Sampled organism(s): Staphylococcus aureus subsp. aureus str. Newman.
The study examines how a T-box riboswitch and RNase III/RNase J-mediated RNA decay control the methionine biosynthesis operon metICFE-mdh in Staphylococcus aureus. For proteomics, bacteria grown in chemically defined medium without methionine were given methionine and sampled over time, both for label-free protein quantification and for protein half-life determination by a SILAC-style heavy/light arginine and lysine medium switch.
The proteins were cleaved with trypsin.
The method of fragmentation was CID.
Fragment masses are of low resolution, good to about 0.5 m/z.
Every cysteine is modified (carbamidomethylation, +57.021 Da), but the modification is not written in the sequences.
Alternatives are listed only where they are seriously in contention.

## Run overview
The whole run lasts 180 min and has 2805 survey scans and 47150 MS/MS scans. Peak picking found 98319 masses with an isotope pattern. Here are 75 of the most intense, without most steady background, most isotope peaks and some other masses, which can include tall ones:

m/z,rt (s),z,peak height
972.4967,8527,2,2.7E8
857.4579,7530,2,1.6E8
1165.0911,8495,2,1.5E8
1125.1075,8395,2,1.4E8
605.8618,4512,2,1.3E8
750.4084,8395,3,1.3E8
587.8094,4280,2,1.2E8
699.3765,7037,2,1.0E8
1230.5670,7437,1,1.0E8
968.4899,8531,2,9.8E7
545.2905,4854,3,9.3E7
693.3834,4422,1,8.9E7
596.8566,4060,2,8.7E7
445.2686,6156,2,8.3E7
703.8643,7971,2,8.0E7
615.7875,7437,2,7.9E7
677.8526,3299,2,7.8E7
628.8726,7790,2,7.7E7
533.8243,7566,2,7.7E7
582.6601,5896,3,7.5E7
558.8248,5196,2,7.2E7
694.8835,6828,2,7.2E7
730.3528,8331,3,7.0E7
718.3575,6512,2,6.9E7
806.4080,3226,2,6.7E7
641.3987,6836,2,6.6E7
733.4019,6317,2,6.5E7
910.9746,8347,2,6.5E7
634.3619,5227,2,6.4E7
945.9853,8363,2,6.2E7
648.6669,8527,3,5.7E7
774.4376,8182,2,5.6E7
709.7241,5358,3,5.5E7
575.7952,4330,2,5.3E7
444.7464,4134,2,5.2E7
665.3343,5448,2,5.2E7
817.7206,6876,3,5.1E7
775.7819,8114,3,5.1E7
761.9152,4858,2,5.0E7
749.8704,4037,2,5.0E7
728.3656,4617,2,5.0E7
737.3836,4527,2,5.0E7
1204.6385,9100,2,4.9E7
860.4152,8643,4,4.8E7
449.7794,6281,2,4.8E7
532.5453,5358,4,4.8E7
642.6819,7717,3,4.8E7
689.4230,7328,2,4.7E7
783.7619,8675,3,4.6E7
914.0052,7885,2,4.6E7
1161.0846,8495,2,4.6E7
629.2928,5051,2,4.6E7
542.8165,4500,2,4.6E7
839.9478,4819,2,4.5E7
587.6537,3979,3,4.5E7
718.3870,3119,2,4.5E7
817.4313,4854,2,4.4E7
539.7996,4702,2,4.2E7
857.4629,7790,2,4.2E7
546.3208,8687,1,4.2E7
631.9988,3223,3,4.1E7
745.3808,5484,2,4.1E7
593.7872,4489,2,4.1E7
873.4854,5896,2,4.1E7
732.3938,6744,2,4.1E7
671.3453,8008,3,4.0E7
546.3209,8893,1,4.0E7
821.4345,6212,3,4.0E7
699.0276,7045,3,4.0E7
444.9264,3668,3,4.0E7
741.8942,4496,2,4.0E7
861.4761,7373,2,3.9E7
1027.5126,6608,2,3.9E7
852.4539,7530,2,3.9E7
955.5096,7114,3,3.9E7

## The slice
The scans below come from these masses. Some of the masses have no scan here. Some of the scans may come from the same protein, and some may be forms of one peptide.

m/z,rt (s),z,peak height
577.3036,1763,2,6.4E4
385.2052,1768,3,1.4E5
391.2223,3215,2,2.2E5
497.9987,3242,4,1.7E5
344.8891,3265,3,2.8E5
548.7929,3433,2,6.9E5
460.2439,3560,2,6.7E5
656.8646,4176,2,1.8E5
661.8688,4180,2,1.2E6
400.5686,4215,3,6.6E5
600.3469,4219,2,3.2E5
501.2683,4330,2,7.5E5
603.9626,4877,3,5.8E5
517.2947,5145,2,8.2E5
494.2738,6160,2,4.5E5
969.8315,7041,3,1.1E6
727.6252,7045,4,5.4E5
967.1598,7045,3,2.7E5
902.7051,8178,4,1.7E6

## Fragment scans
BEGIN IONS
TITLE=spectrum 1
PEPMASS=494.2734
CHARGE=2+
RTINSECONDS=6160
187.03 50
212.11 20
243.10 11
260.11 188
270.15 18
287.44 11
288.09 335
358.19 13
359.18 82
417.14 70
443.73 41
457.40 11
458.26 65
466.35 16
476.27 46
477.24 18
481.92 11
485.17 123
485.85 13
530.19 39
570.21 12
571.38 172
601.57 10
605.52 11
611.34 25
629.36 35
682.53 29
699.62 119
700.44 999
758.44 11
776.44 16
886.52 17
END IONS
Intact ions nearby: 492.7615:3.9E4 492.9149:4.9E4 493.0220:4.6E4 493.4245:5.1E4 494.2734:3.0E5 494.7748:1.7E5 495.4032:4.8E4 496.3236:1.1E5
Explained peaks:
mz,ion
212.11,y2
359.18,y3
458.26,y4
571.38,y5
700.44,y6
443.73,y7²⁺
288.09,b2
417.14,b3
530.19,b4
629.36,b5
682.53,y6-H2O
270.15,b2-H2O
611.34,b5-H2O
260.11,a2
485.17,p-H2O²⁺
Putative peptide: TWELVFGK[Label:13C(6)15N(2)]
P(correct): 0.99
Source protein: DUF4393 domain-containing protein (NWMN_0274, A0A0H3KFS4)

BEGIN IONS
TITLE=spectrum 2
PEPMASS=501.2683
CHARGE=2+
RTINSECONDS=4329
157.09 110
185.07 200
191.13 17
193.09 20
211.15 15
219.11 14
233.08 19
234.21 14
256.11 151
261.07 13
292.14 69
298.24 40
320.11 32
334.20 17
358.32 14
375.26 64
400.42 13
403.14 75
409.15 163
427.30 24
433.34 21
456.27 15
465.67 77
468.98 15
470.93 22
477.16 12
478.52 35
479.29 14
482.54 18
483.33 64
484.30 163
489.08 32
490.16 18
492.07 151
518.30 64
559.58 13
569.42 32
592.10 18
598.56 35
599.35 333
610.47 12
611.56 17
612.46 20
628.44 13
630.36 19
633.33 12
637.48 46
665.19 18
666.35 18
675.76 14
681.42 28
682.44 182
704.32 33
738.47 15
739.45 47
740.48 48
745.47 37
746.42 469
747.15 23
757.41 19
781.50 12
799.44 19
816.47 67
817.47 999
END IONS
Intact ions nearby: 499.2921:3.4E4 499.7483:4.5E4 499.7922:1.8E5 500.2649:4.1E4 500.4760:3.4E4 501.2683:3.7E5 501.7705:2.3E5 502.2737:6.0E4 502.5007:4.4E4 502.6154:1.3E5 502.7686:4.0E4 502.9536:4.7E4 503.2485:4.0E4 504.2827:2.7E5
Explained peaks:
mz,ion
298.24,y2
427.30,y3
484.30,y4
599.35,y5
746.42,y6
817.47,y7
256.11,b3
403.14,b4
518.30,b5
704.32,b7
157.09,a2
375.26,a4
185.07,y1 or b2
409.15,y7²⁺ or y3-H2O
492.07,p-H2O²⁺
Putative peptide: ALAFDGEIR[Label:13C(6)15N(4)]
P(correct): 0.99
Source protein: 33 kDa chaperonin (hslO, A6QEG4)

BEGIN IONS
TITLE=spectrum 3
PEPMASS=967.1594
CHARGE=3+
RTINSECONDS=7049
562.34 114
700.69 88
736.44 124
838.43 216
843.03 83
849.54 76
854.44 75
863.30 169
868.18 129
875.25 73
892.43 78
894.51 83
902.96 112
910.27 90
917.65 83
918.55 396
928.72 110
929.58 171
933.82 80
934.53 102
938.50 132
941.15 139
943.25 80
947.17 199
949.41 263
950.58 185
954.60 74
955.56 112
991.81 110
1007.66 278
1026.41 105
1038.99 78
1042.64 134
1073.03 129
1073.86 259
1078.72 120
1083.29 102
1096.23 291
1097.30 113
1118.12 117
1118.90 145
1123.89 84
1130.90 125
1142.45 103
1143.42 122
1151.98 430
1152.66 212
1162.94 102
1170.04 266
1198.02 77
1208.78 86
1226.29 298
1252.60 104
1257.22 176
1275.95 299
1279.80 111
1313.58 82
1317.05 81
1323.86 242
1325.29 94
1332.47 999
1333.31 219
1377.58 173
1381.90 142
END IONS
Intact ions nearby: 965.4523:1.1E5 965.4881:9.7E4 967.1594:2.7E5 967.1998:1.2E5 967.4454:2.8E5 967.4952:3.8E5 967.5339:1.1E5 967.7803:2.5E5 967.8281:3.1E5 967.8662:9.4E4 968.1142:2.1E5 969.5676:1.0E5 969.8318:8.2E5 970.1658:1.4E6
Explained peaks:
mz,ion
736.44,y6
849.54,y7
1007.66,y9
1078.72,y10
1096.23,y20²⁺
1226.29,y22²⁺
1275.95,y23²⁺
1332.47,y24²⁺
1381.90,y25²⁺
562.34,b5
868.18,b15²⁺
947.17,b17²⁺
1118.12,b21²⁺
1377.58,b25²⁺
918.55,b25³⁺
700.69,y13²⁺ or b12²⁺
1252.60,y12 or b11-H2O
Putative peptide: HVLVIFPHPDDETFSSAGTLANYIQK
P(correct): 0.99
Source protein: Uncharacterized protein (NWMN_0530, A0A0H3KEM8)

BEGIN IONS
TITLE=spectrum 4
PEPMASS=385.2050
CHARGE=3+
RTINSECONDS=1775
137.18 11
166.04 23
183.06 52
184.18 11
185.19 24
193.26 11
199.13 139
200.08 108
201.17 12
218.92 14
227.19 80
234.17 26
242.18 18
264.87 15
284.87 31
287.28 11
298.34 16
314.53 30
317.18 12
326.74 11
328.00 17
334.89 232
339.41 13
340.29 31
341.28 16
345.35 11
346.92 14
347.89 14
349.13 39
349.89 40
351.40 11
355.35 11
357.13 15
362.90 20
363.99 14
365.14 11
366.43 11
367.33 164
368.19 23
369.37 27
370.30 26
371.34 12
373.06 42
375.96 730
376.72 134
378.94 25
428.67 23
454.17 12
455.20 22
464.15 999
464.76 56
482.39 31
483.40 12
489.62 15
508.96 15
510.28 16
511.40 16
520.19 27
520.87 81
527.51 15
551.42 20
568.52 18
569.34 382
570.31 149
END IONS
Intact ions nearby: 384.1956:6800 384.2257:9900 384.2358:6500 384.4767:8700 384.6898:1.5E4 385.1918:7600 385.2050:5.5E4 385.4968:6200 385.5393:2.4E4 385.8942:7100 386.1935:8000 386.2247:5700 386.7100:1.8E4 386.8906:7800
Explained peaks:
mz,ion
428.67,y7²⁺
464.15,y8²⁺
520.87,y9²⁺
227.19,b2
367.33,b4-H2O
199.13,a2
368.19,b4-H2O 13C
Putative peptide: LIASSMDDR[Label:13C(6)15N(4)]K[Label:13C(6)15N(2)]
P(correct): 0.95
Source protein: DUF4393 domain-containing protein (NWMN_0274, A0A0H3KFS4)

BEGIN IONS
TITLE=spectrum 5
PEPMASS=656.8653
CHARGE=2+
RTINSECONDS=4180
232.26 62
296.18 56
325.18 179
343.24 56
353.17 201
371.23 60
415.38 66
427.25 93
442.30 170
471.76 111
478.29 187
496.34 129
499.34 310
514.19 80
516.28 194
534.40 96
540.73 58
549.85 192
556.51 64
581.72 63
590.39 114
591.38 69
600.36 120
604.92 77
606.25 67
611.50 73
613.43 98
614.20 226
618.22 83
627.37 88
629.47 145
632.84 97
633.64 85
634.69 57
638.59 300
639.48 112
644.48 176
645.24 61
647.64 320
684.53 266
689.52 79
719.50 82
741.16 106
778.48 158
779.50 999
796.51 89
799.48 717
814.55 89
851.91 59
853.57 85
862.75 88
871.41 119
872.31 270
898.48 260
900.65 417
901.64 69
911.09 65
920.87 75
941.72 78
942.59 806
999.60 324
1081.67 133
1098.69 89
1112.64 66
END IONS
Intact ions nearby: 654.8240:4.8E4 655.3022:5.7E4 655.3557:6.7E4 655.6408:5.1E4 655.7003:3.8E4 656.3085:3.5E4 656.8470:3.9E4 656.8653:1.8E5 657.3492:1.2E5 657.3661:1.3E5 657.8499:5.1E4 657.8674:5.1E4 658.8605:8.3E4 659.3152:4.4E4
Explained peaks:
mz,ion
232.26,y2
442.30,y4
499.34,y5
627.37,y6
684.53,y7
799.48,y8
898.48,y9
999.60,y10
1098.69,y11
549.85,y11²⁺
600.36,y12²⁺
415.38,b4
629.47,b6
814.55,b8
871.41,b9
1081.67,b11
296.18,b3-H2O
496.34,b5-H2O
611.50,b6-H2O
796.51,b8-H2O
853.57,b9-H2O
647.64,p-H2O²⁺
Putative peptide: LTVTVDGQGPIGR
P(correct): 0.99
Source protein: 33 kDa chaperonin (hslO, A6QEG4)

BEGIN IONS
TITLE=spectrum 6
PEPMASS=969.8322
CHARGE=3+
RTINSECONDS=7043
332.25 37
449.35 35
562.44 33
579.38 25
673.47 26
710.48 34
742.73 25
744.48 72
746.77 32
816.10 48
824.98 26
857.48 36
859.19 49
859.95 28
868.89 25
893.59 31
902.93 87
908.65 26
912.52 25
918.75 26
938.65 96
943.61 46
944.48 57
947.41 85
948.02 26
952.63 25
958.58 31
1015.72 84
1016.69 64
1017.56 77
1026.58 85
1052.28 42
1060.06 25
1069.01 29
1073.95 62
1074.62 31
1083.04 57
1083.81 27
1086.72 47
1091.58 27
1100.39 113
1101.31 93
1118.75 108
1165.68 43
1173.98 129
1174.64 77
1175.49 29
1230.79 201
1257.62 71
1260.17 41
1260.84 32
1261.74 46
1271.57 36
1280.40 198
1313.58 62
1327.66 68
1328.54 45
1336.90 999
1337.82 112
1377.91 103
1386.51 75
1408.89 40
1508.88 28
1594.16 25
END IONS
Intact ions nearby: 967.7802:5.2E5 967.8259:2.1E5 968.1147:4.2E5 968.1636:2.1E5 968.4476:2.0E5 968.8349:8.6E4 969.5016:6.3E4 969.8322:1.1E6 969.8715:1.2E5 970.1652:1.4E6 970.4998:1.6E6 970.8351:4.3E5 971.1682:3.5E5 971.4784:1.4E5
Against scan 3, the neutral mass is about 8.02 Da heavier. The peaks in common include that scan's b5 and b17²⁺. Moved by the same mass, divided by the ion's charge: that scan's y6 to 744.48, y7 to 857.48, y9 to 1015.72, y10 to 1086.72, y20²⁺ to 1100.39.
Explained peaks:
mz,ion
673.47,y5
744.48,y6
857.48,y7
958.58,y8
1015.72,y9
1086.72,y10
1260.84,y12
1508.88,y14
1100.39,y20²⁺
449.35,b4
562.44,b5
943.61,b8
947.41,b17²⁺
332.25,b3-H2O
1173.98,y21²⁺ or y11
1016.69,y9 13C
Putative peptide: HVLVIFPHPDDETFSSAGTLANYIQK[Label:13C(6)15N(2)]
P(correct): 0.99
Source protein: Uncharacterized protein (NWMN_0530, A0A0H3KEM8)

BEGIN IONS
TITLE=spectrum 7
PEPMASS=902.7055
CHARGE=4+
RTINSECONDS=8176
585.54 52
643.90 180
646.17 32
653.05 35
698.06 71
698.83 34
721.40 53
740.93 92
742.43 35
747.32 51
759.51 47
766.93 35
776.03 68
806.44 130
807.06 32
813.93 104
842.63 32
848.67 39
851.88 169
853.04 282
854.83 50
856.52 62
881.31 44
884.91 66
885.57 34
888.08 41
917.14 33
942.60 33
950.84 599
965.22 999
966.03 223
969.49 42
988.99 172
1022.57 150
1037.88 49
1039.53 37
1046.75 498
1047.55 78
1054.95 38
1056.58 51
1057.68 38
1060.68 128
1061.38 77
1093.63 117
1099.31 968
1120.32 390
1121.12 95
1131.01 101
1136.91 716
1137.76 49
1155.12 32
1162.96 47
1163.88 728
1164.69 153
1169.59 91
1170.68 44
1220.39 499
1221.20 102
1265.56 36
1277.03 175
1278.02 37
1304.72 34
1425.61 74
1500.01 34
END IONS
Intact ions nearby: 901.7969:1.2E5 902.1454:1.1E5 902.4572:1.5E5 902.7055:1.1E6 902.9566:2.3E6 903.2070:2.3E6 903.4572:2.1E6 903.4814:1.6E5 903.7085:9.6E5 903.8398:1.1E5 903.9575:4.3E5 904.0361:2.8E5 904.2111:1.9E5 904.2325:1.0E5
Explained peaks:
mz,ion
1304.72,y12
721.40,y13²⁺
806.44,y15²⁺
888.08,y16²⁺
965.22,y18²⁺
643.90,y18³⁺
1046.75,y19²⁺
1120.32,y20²⁺
1163.88,y21²⁺
1220.39,y22²⁺
813.93,y22³⁺
1277.03,y23²⁺
950.84,y26³⁺
1022.57,y28³⁺
1060.68,y29³⁺
1099.31,y30³⁺
1136.91,y31³⁺
856.52,b8
1056.58,b10
1169.59,b11
1039.53,b10-NH3
1057.68,b10 13C
1170.68,b11 13C
Putative peptide: SLIDDTNPSLIISFYPGYAVHPDHEATADAVIR[Label:13C(6)15N(4)]
P(correct): 0.99
Source protein: Uncharacterized protein (NWMN_0530, A0A0H3KEM8)

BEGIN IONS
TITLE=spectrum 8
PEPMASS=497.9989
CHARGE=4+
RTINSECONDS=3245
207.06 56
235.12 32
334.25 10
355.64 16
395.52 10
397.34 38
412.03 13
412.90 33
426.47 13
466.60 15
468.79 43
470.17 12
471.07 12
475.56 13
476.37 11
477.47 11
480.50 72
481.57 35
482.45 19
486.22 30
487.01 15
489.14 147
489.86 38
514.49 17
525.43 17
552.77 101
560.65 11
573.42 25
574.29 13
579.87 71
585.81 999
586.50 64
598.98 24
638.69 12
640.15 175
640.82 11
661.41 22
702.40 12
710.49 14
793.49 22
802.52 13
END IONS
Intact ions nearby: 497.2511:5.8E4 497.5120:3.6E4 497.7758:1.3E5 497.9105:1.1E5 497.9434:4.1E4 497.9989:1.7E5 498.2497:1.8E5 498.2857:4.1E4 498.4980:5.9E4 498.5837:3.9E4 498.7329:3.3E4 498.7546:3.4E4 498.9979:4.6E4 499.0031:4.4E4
Explained peaks:
mz,ion
793.49,y7
468.79,y12³⁺
552.77,y14³⁺
585.81,y15³⁺
640.15,y16³⁺
235.12,b2
586.50,b5
598.98,b10²⁺
207.06,a2
Putative peptide: AYVDHPQTHFPLNEQGK[Label:13C(6)15N(2)]
P(correct): 0.99
Source protein: 33 kDa chaperonin (hslO, A6QEG4)

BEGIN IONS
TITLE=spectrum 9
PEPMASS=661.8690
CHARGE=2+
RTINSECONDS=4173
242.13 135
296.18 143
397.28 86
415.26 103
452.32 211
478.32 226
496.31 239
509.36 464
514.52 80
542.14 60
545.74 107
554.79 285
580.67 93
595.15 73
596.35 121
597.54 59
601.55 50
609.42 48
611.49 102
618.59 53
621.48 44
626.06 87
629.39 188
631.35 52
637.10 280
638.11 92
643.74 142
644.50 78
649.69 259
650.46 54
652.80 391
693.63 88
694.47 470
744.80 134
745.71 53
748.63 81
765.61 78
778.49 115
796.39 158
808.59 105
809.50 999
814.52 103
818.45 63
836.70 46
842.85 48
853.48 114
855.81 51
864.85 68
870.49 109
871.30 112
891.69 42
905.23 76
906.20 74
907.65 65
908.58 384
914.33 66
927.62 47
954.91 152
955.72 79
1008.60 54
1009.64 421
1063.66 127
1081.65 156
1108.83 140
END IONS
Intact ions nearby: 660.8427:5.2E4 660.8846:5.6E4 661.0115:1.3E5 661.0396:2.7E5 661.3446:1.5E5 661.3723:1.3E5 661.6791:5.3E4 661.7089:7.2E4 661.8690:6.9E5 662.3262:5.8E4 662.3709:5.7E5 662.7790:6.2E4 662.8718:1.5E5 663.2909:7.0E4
Against scan 5, the neutral mass is about 10.01 Da heavier. The peaks in common include that scan's b4, b6, b8 and b11. Shifted by that mass: scan 5's y2 to 242.13, y4 to 452.32, y5 to 509.36, y7 to 694.47, y8 to 809.50.
Explained peaks:
mz,ion
242.13,y2
452.32,y4
509.36,y5
694.47,y7
809.50,y8
908.58,y9
1009.64,y10
554.79,y11²⁺
415.26,b4
514.52,b5
629.39,b6
814.52,b8
1081.65,b11
296.18,b3-H2O
397.28,b4-H2O
796.39,b8-H2O
853.48,b9-H2O
1063.66,b11-H2O
496.31,b5-H2O or y10-H2O²⁺
652.80,p-H2O²⁺
Putative peptide: LTVTVDGQGPIGR[Label:13C(6)15N(4)]
P(correct): 0.99
Source protein: 33 kDa chaperonin (hslO, A6QEG4)

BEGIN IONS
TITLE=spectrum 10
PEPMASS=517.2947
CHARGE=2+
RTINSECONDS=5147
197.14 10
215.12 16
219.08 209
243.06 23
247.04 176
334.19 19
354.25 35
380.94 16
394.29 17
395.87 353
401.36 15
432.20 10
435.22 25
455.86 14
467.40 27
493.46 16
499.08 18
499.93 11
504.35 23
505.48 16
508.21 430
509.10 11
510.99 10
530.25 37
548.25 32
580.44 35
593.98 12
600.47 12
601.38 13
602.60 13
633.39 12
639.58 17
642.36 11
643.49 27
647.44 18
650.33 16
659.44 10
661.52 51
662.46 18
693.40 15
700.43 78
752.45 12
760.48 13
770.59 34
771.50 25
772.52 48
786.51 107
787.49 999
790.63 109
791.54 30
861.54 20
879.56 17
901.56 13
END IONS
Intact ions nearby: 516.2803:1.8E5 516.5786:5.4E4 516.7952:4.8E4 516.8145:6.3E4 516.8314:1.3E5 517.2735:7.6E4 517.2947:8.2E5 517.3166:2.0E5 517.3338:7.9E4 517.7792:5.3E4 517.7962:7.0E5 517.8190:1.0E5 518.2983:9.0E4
Explained peaks:
mz,ion
530.25,y4
643.49,y5
700.43,y6
787.49,y7
247.04,b2
504.35,b5
770.59,y7-NH3
219.08,a2
508.21,p-H2O²⁺
Putative peptide: FVSGLEFVK[Label:13C(6)15N(2)]
P(correct): 0.99
Source protein: DUF4393 domain-containing protein (NWMN_0274, A0A0H3KFS4)

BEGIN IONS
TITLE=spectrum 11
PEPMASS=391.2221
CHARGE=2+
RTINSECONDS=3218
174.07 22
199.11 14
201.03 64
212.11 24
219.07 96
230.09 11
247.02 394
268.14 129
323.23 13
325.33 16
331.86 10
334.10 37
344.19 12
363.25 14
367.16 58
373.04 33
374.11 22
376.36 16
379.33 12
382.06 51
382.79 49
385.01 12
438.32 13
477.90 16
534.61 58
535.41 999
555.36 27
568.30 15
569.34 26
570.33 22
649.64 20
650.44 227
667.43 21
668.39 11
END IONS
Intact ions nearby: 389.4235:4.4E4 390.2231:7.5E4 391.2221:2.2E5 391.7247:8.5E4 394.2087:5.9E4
Explained peaks:
mz,ion
212.11,y2
535.41,y5
268.14,y5²⁺
650.44,y6
247.02,b2
570.33,b5
219.07,a2
Putative peptide: MDPILGK[Label:13C(6)15N(2)]
P(correct): 0.99
Source protein: DUF4393 domain-containing protein (NWMN_0274, A0A0H3KFS4)

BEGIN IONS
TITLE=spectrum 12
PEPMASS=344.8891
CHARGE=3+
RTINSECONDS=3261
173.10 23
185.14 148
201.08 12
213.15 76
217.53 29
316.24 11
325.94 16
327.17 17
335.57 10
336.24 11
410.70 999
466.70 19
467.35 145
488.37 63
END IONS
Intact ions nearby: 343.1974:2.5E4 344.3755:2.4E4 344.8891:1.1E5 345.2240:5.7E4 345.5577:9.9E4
Explained peaks:
mz,ion
410.70,y7²⁺
467.35,y8²⁺
213.15,b2
185.14,a2
Putative peptide: VIGITDLR[Label:13C(6)15N(4)]K[Label:13C(6)15N(2)]
P(correct): 0.98
Source protein: Uncharacterized protein (NWMN_0530, A0A0H3KEM8)

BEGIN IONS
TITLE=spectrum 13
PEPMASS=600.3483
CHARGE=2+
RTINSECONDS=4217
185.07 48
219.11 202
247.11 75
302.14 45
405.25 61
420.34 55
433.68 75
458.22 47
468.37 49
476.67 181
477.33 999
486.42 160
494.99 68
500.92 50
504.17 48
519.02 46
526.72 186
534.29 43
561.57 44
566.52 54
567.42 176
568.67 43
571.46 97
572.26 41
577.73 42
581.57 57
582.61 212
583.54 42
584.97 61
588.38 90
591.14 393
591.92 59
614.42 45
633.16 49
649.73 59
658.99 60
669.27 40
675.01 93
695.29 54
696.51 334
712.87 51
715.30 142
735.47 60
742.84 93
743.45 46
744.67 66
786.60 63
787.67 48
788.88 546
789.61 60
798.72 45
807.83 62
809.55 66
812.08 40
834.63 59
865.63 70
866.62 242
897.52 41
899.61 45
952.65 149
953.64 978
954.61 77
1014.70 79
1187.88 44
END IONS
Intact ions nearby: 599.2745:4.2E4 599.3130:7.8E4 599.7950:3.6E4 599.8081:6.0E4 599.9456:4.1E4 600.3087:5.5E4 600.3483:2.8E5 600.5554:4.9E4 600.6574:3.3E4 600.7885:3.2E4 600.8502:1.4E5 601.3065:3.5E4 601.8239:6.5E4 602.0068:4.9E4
Compared with scan 10, the neutral mass is about 166.11 Da heavier. The peaks in common include that scan's b2. Moved by the same mass: scan 10's y4 to 696.51 (y5 here), y5 to 809.55 (y6 here), y6 to 866.62 (y7 here), y7 to 953.64 (y8 here).
Explained peaks:
mz,ion
185.07,y1
420.34,y3
567.42,y4
696.51,y5
809.55,y6
866.62,y7
953.64,y8
477.33,y8²⁺
526.72,y9²⁺
247.11,b2
486.42,b5-H2O
219.11,a2
591.14,p-H2O²⁺
954.61,y8 13C
Putative peptide: FVSGLEFVK[Label:13C(6)15N(2)]R[Label:13C(6)15N(4)]
P(correct): 0.99
Source protein: DUF4393 domain-containing protein (NWMN_0274, A0A0H3KFS4)

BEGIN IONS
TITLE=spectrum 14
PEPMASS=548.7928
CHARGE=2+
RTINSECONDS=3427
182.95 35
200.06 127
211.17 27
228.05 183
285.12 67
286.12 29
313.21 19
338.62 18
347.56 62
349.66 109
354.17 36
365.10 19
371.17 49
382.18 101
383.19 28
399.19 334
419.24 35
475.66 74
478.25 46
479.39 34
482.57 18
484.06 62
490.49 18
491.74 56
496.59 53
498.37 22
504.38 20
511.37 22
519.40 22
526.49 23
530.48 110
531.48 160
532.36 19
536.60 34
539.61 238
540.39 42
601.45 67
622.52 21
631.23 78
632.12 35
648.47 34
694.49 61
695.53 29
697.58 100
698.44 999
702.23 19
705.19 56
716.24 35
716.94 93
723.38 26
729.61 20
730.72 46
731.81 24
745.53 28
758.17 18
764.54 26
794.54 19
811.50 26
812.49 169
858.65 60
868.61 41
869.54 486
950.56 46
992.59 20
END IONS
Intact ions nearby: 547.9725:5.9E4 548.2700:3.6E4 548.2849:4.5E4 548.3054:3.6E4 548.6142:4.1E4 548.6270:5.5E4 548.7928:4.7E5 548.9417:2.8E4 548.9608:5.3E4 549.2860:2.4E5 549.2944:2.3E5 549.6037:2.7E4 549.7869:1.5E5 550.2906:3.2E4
Explained peaks:
mz,ion
504.38,y4
601.45,y5
698.44,y6
349.66,y6²⁺
812.49,y7
869.54,y8
228.05,b2
285.12,b3
399.19,b4
811.50,b8
211.17,b2-NH3
382.18,b4-NH3
478.25,b5-H2O
723.38,b7-NH3
200.06,a2
371.17,a4
539.61,p-H2O²⁺
383.19,b4-NH3 13C
Putative peptide: NLGNPPFATR[Label:13C(6)15N(4)]
P(correct): 0.99
Source protein: Uncharacterized protein (NWMN_0530, A0A0H3KEM8)

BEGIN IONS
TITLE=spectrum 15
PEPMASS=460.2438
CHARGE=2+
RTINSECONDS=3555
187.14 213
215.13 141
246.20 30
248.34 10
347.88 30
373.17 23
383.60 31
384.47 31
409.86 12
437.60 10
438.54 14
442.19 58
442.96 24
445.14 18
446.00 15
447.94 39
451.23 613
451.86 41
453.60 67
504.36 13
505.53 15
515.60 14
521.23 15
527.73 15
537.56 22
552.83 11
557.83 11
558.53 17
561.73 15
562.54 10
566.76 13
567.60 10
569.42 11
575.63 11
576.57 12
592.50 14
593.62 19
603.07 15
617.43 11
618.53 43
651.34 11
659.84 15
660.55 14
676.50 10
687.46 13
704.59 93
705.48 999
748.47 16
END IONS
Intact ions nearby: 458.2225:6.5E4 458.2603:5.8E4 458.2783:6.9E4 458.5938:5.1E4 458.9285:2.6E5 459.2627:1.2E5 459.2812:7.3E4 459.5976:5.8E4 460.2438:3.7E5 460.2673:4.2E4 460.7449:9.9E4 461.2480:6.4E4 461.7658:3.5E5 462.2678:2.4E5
Explained peaks:
mz,ion
373.17,y3
618.53,y5
705.48,y6
215.13,b2
187.14,a2
451.23,p-H2O²⁺
Putative peptide: TLSNMFAK[Label:13C(6)15N(2)]
P(correct): 0.98
Source protein: DUF4393 domain-containing protein (NWMN_0274, A0A0H3KFS4)

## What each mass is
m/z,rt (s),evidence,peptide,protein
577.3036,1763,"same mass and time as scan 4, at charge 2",LIASSMDDR[Label:13C(6)15N(4)]K[Label:13C(6)15N(2)],DUF4393 domain-containing protein (A0A0H3KFS4)
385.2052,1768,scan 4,LIASSMDDR[Label:13C(6)15N(4)]K[Label:13C(6)15N(2)],DUF4393 domain-containing protein (A0A0H3KFS4)
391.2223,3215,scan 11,MDPILGK[Label:13C(6)15N(2)],DUF4393 domain-containing protein (A0A0H3KFS4)
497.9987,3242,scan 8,AYVDHPQTHFPLNEQGK[Label:13C(6)15N(2)],hslO
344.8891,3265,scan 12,VIGITDLR[Label:13C(6)15N(4)]K[Label:13C(6)15N(2)],Uncharacterized protein (A0A0H3KEM8)
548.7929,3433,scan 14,NLGNPPFATR[Label:13C(6)15N(4)],Uncharacterized protein (A0A0H3KEM8)
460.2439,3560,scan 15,TLSNMFAK[Label:13C(6)15N(2)],DUF4393 domain-containing protein (A0A0H3KFS4)
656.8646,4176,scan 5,LTVTVDGQGPIGR,hslO
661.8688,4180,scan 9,LTVTVDGQGPIGR[Label:13C(6)15N(4)],hslO
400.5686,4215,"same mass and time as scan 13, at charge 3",FVSGLEFVK[Label:13C(6)15N(2)]R[Label:13C(6)15N(4)],DUF4393 domain-containing protein (A0A0H3KFS4)
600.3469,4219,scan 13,FVSGLEFVK[Label:13C(6)15N(2)]R[Label:13C(6)15N(4)],DUF4393 domain-containing protein (A0A0H3KFS4)
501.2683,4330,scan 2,ALAFDGEIR[Label:13C(6)15N(4)],hslO
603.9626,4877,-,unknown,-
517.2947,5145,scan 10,FVSGLEFVK[Label:13C(6)15N(2)],DUF4393 domain-containing protein (A0A0H3KFS4)
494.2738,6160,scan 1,TWELVFGK[Label:13C(6)15N(2)],DUF4393 domain-containing protein (A0A0H3KFS4)
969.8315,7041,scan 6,HVLVIFPHPDDETFSSAGTLANYIQK[Label:13C(6)15N(2)],Uncharacterized protein (A0A0H3KEM8)
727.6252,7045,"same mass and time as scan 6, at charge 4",HVLVIFPHPDDETFSSAGTLANYIQK[Label:13C(6)15N(2)],Uncharacterized protein (A0A0H3KEM8)
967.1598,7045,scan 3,HVLVIFPHPDDETFSSAGTLANYIQK,Uncharacterized protein (A0A0H3KEM8)
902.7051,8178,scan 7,SLIDDTNPSLIISFYPGYAVHPDHEATADAVIR[Label:13C(6)15N(4)],Uncharacterized protein (A0A0H3KEM8)

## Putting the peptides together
- Scans 1, 4, 10, 11, 13 and 15: 6 peptides of DUF4393 domain-containing protein (NWMN_0274, A0A0H3KFS4). These scans cover residues 1-7, 27-34, 92-109 and 223-232 of its 285 residues.
- Scans 2, 5, 8 and 9: 3 peptides of 33 kDa chaperonin (hslO, A6QEG4). These scans cover residues 9-17, 64-76 and 89-105 of its 293 residues.
- Scans 3, 6, 7, 12 and 14: 4 peptides of Uncharacterized protein (NWMN_0530, A0A0H3KEM8). These scans cover residues 6-31, 48-57, 74-82 and 104-136 of its 221 residues.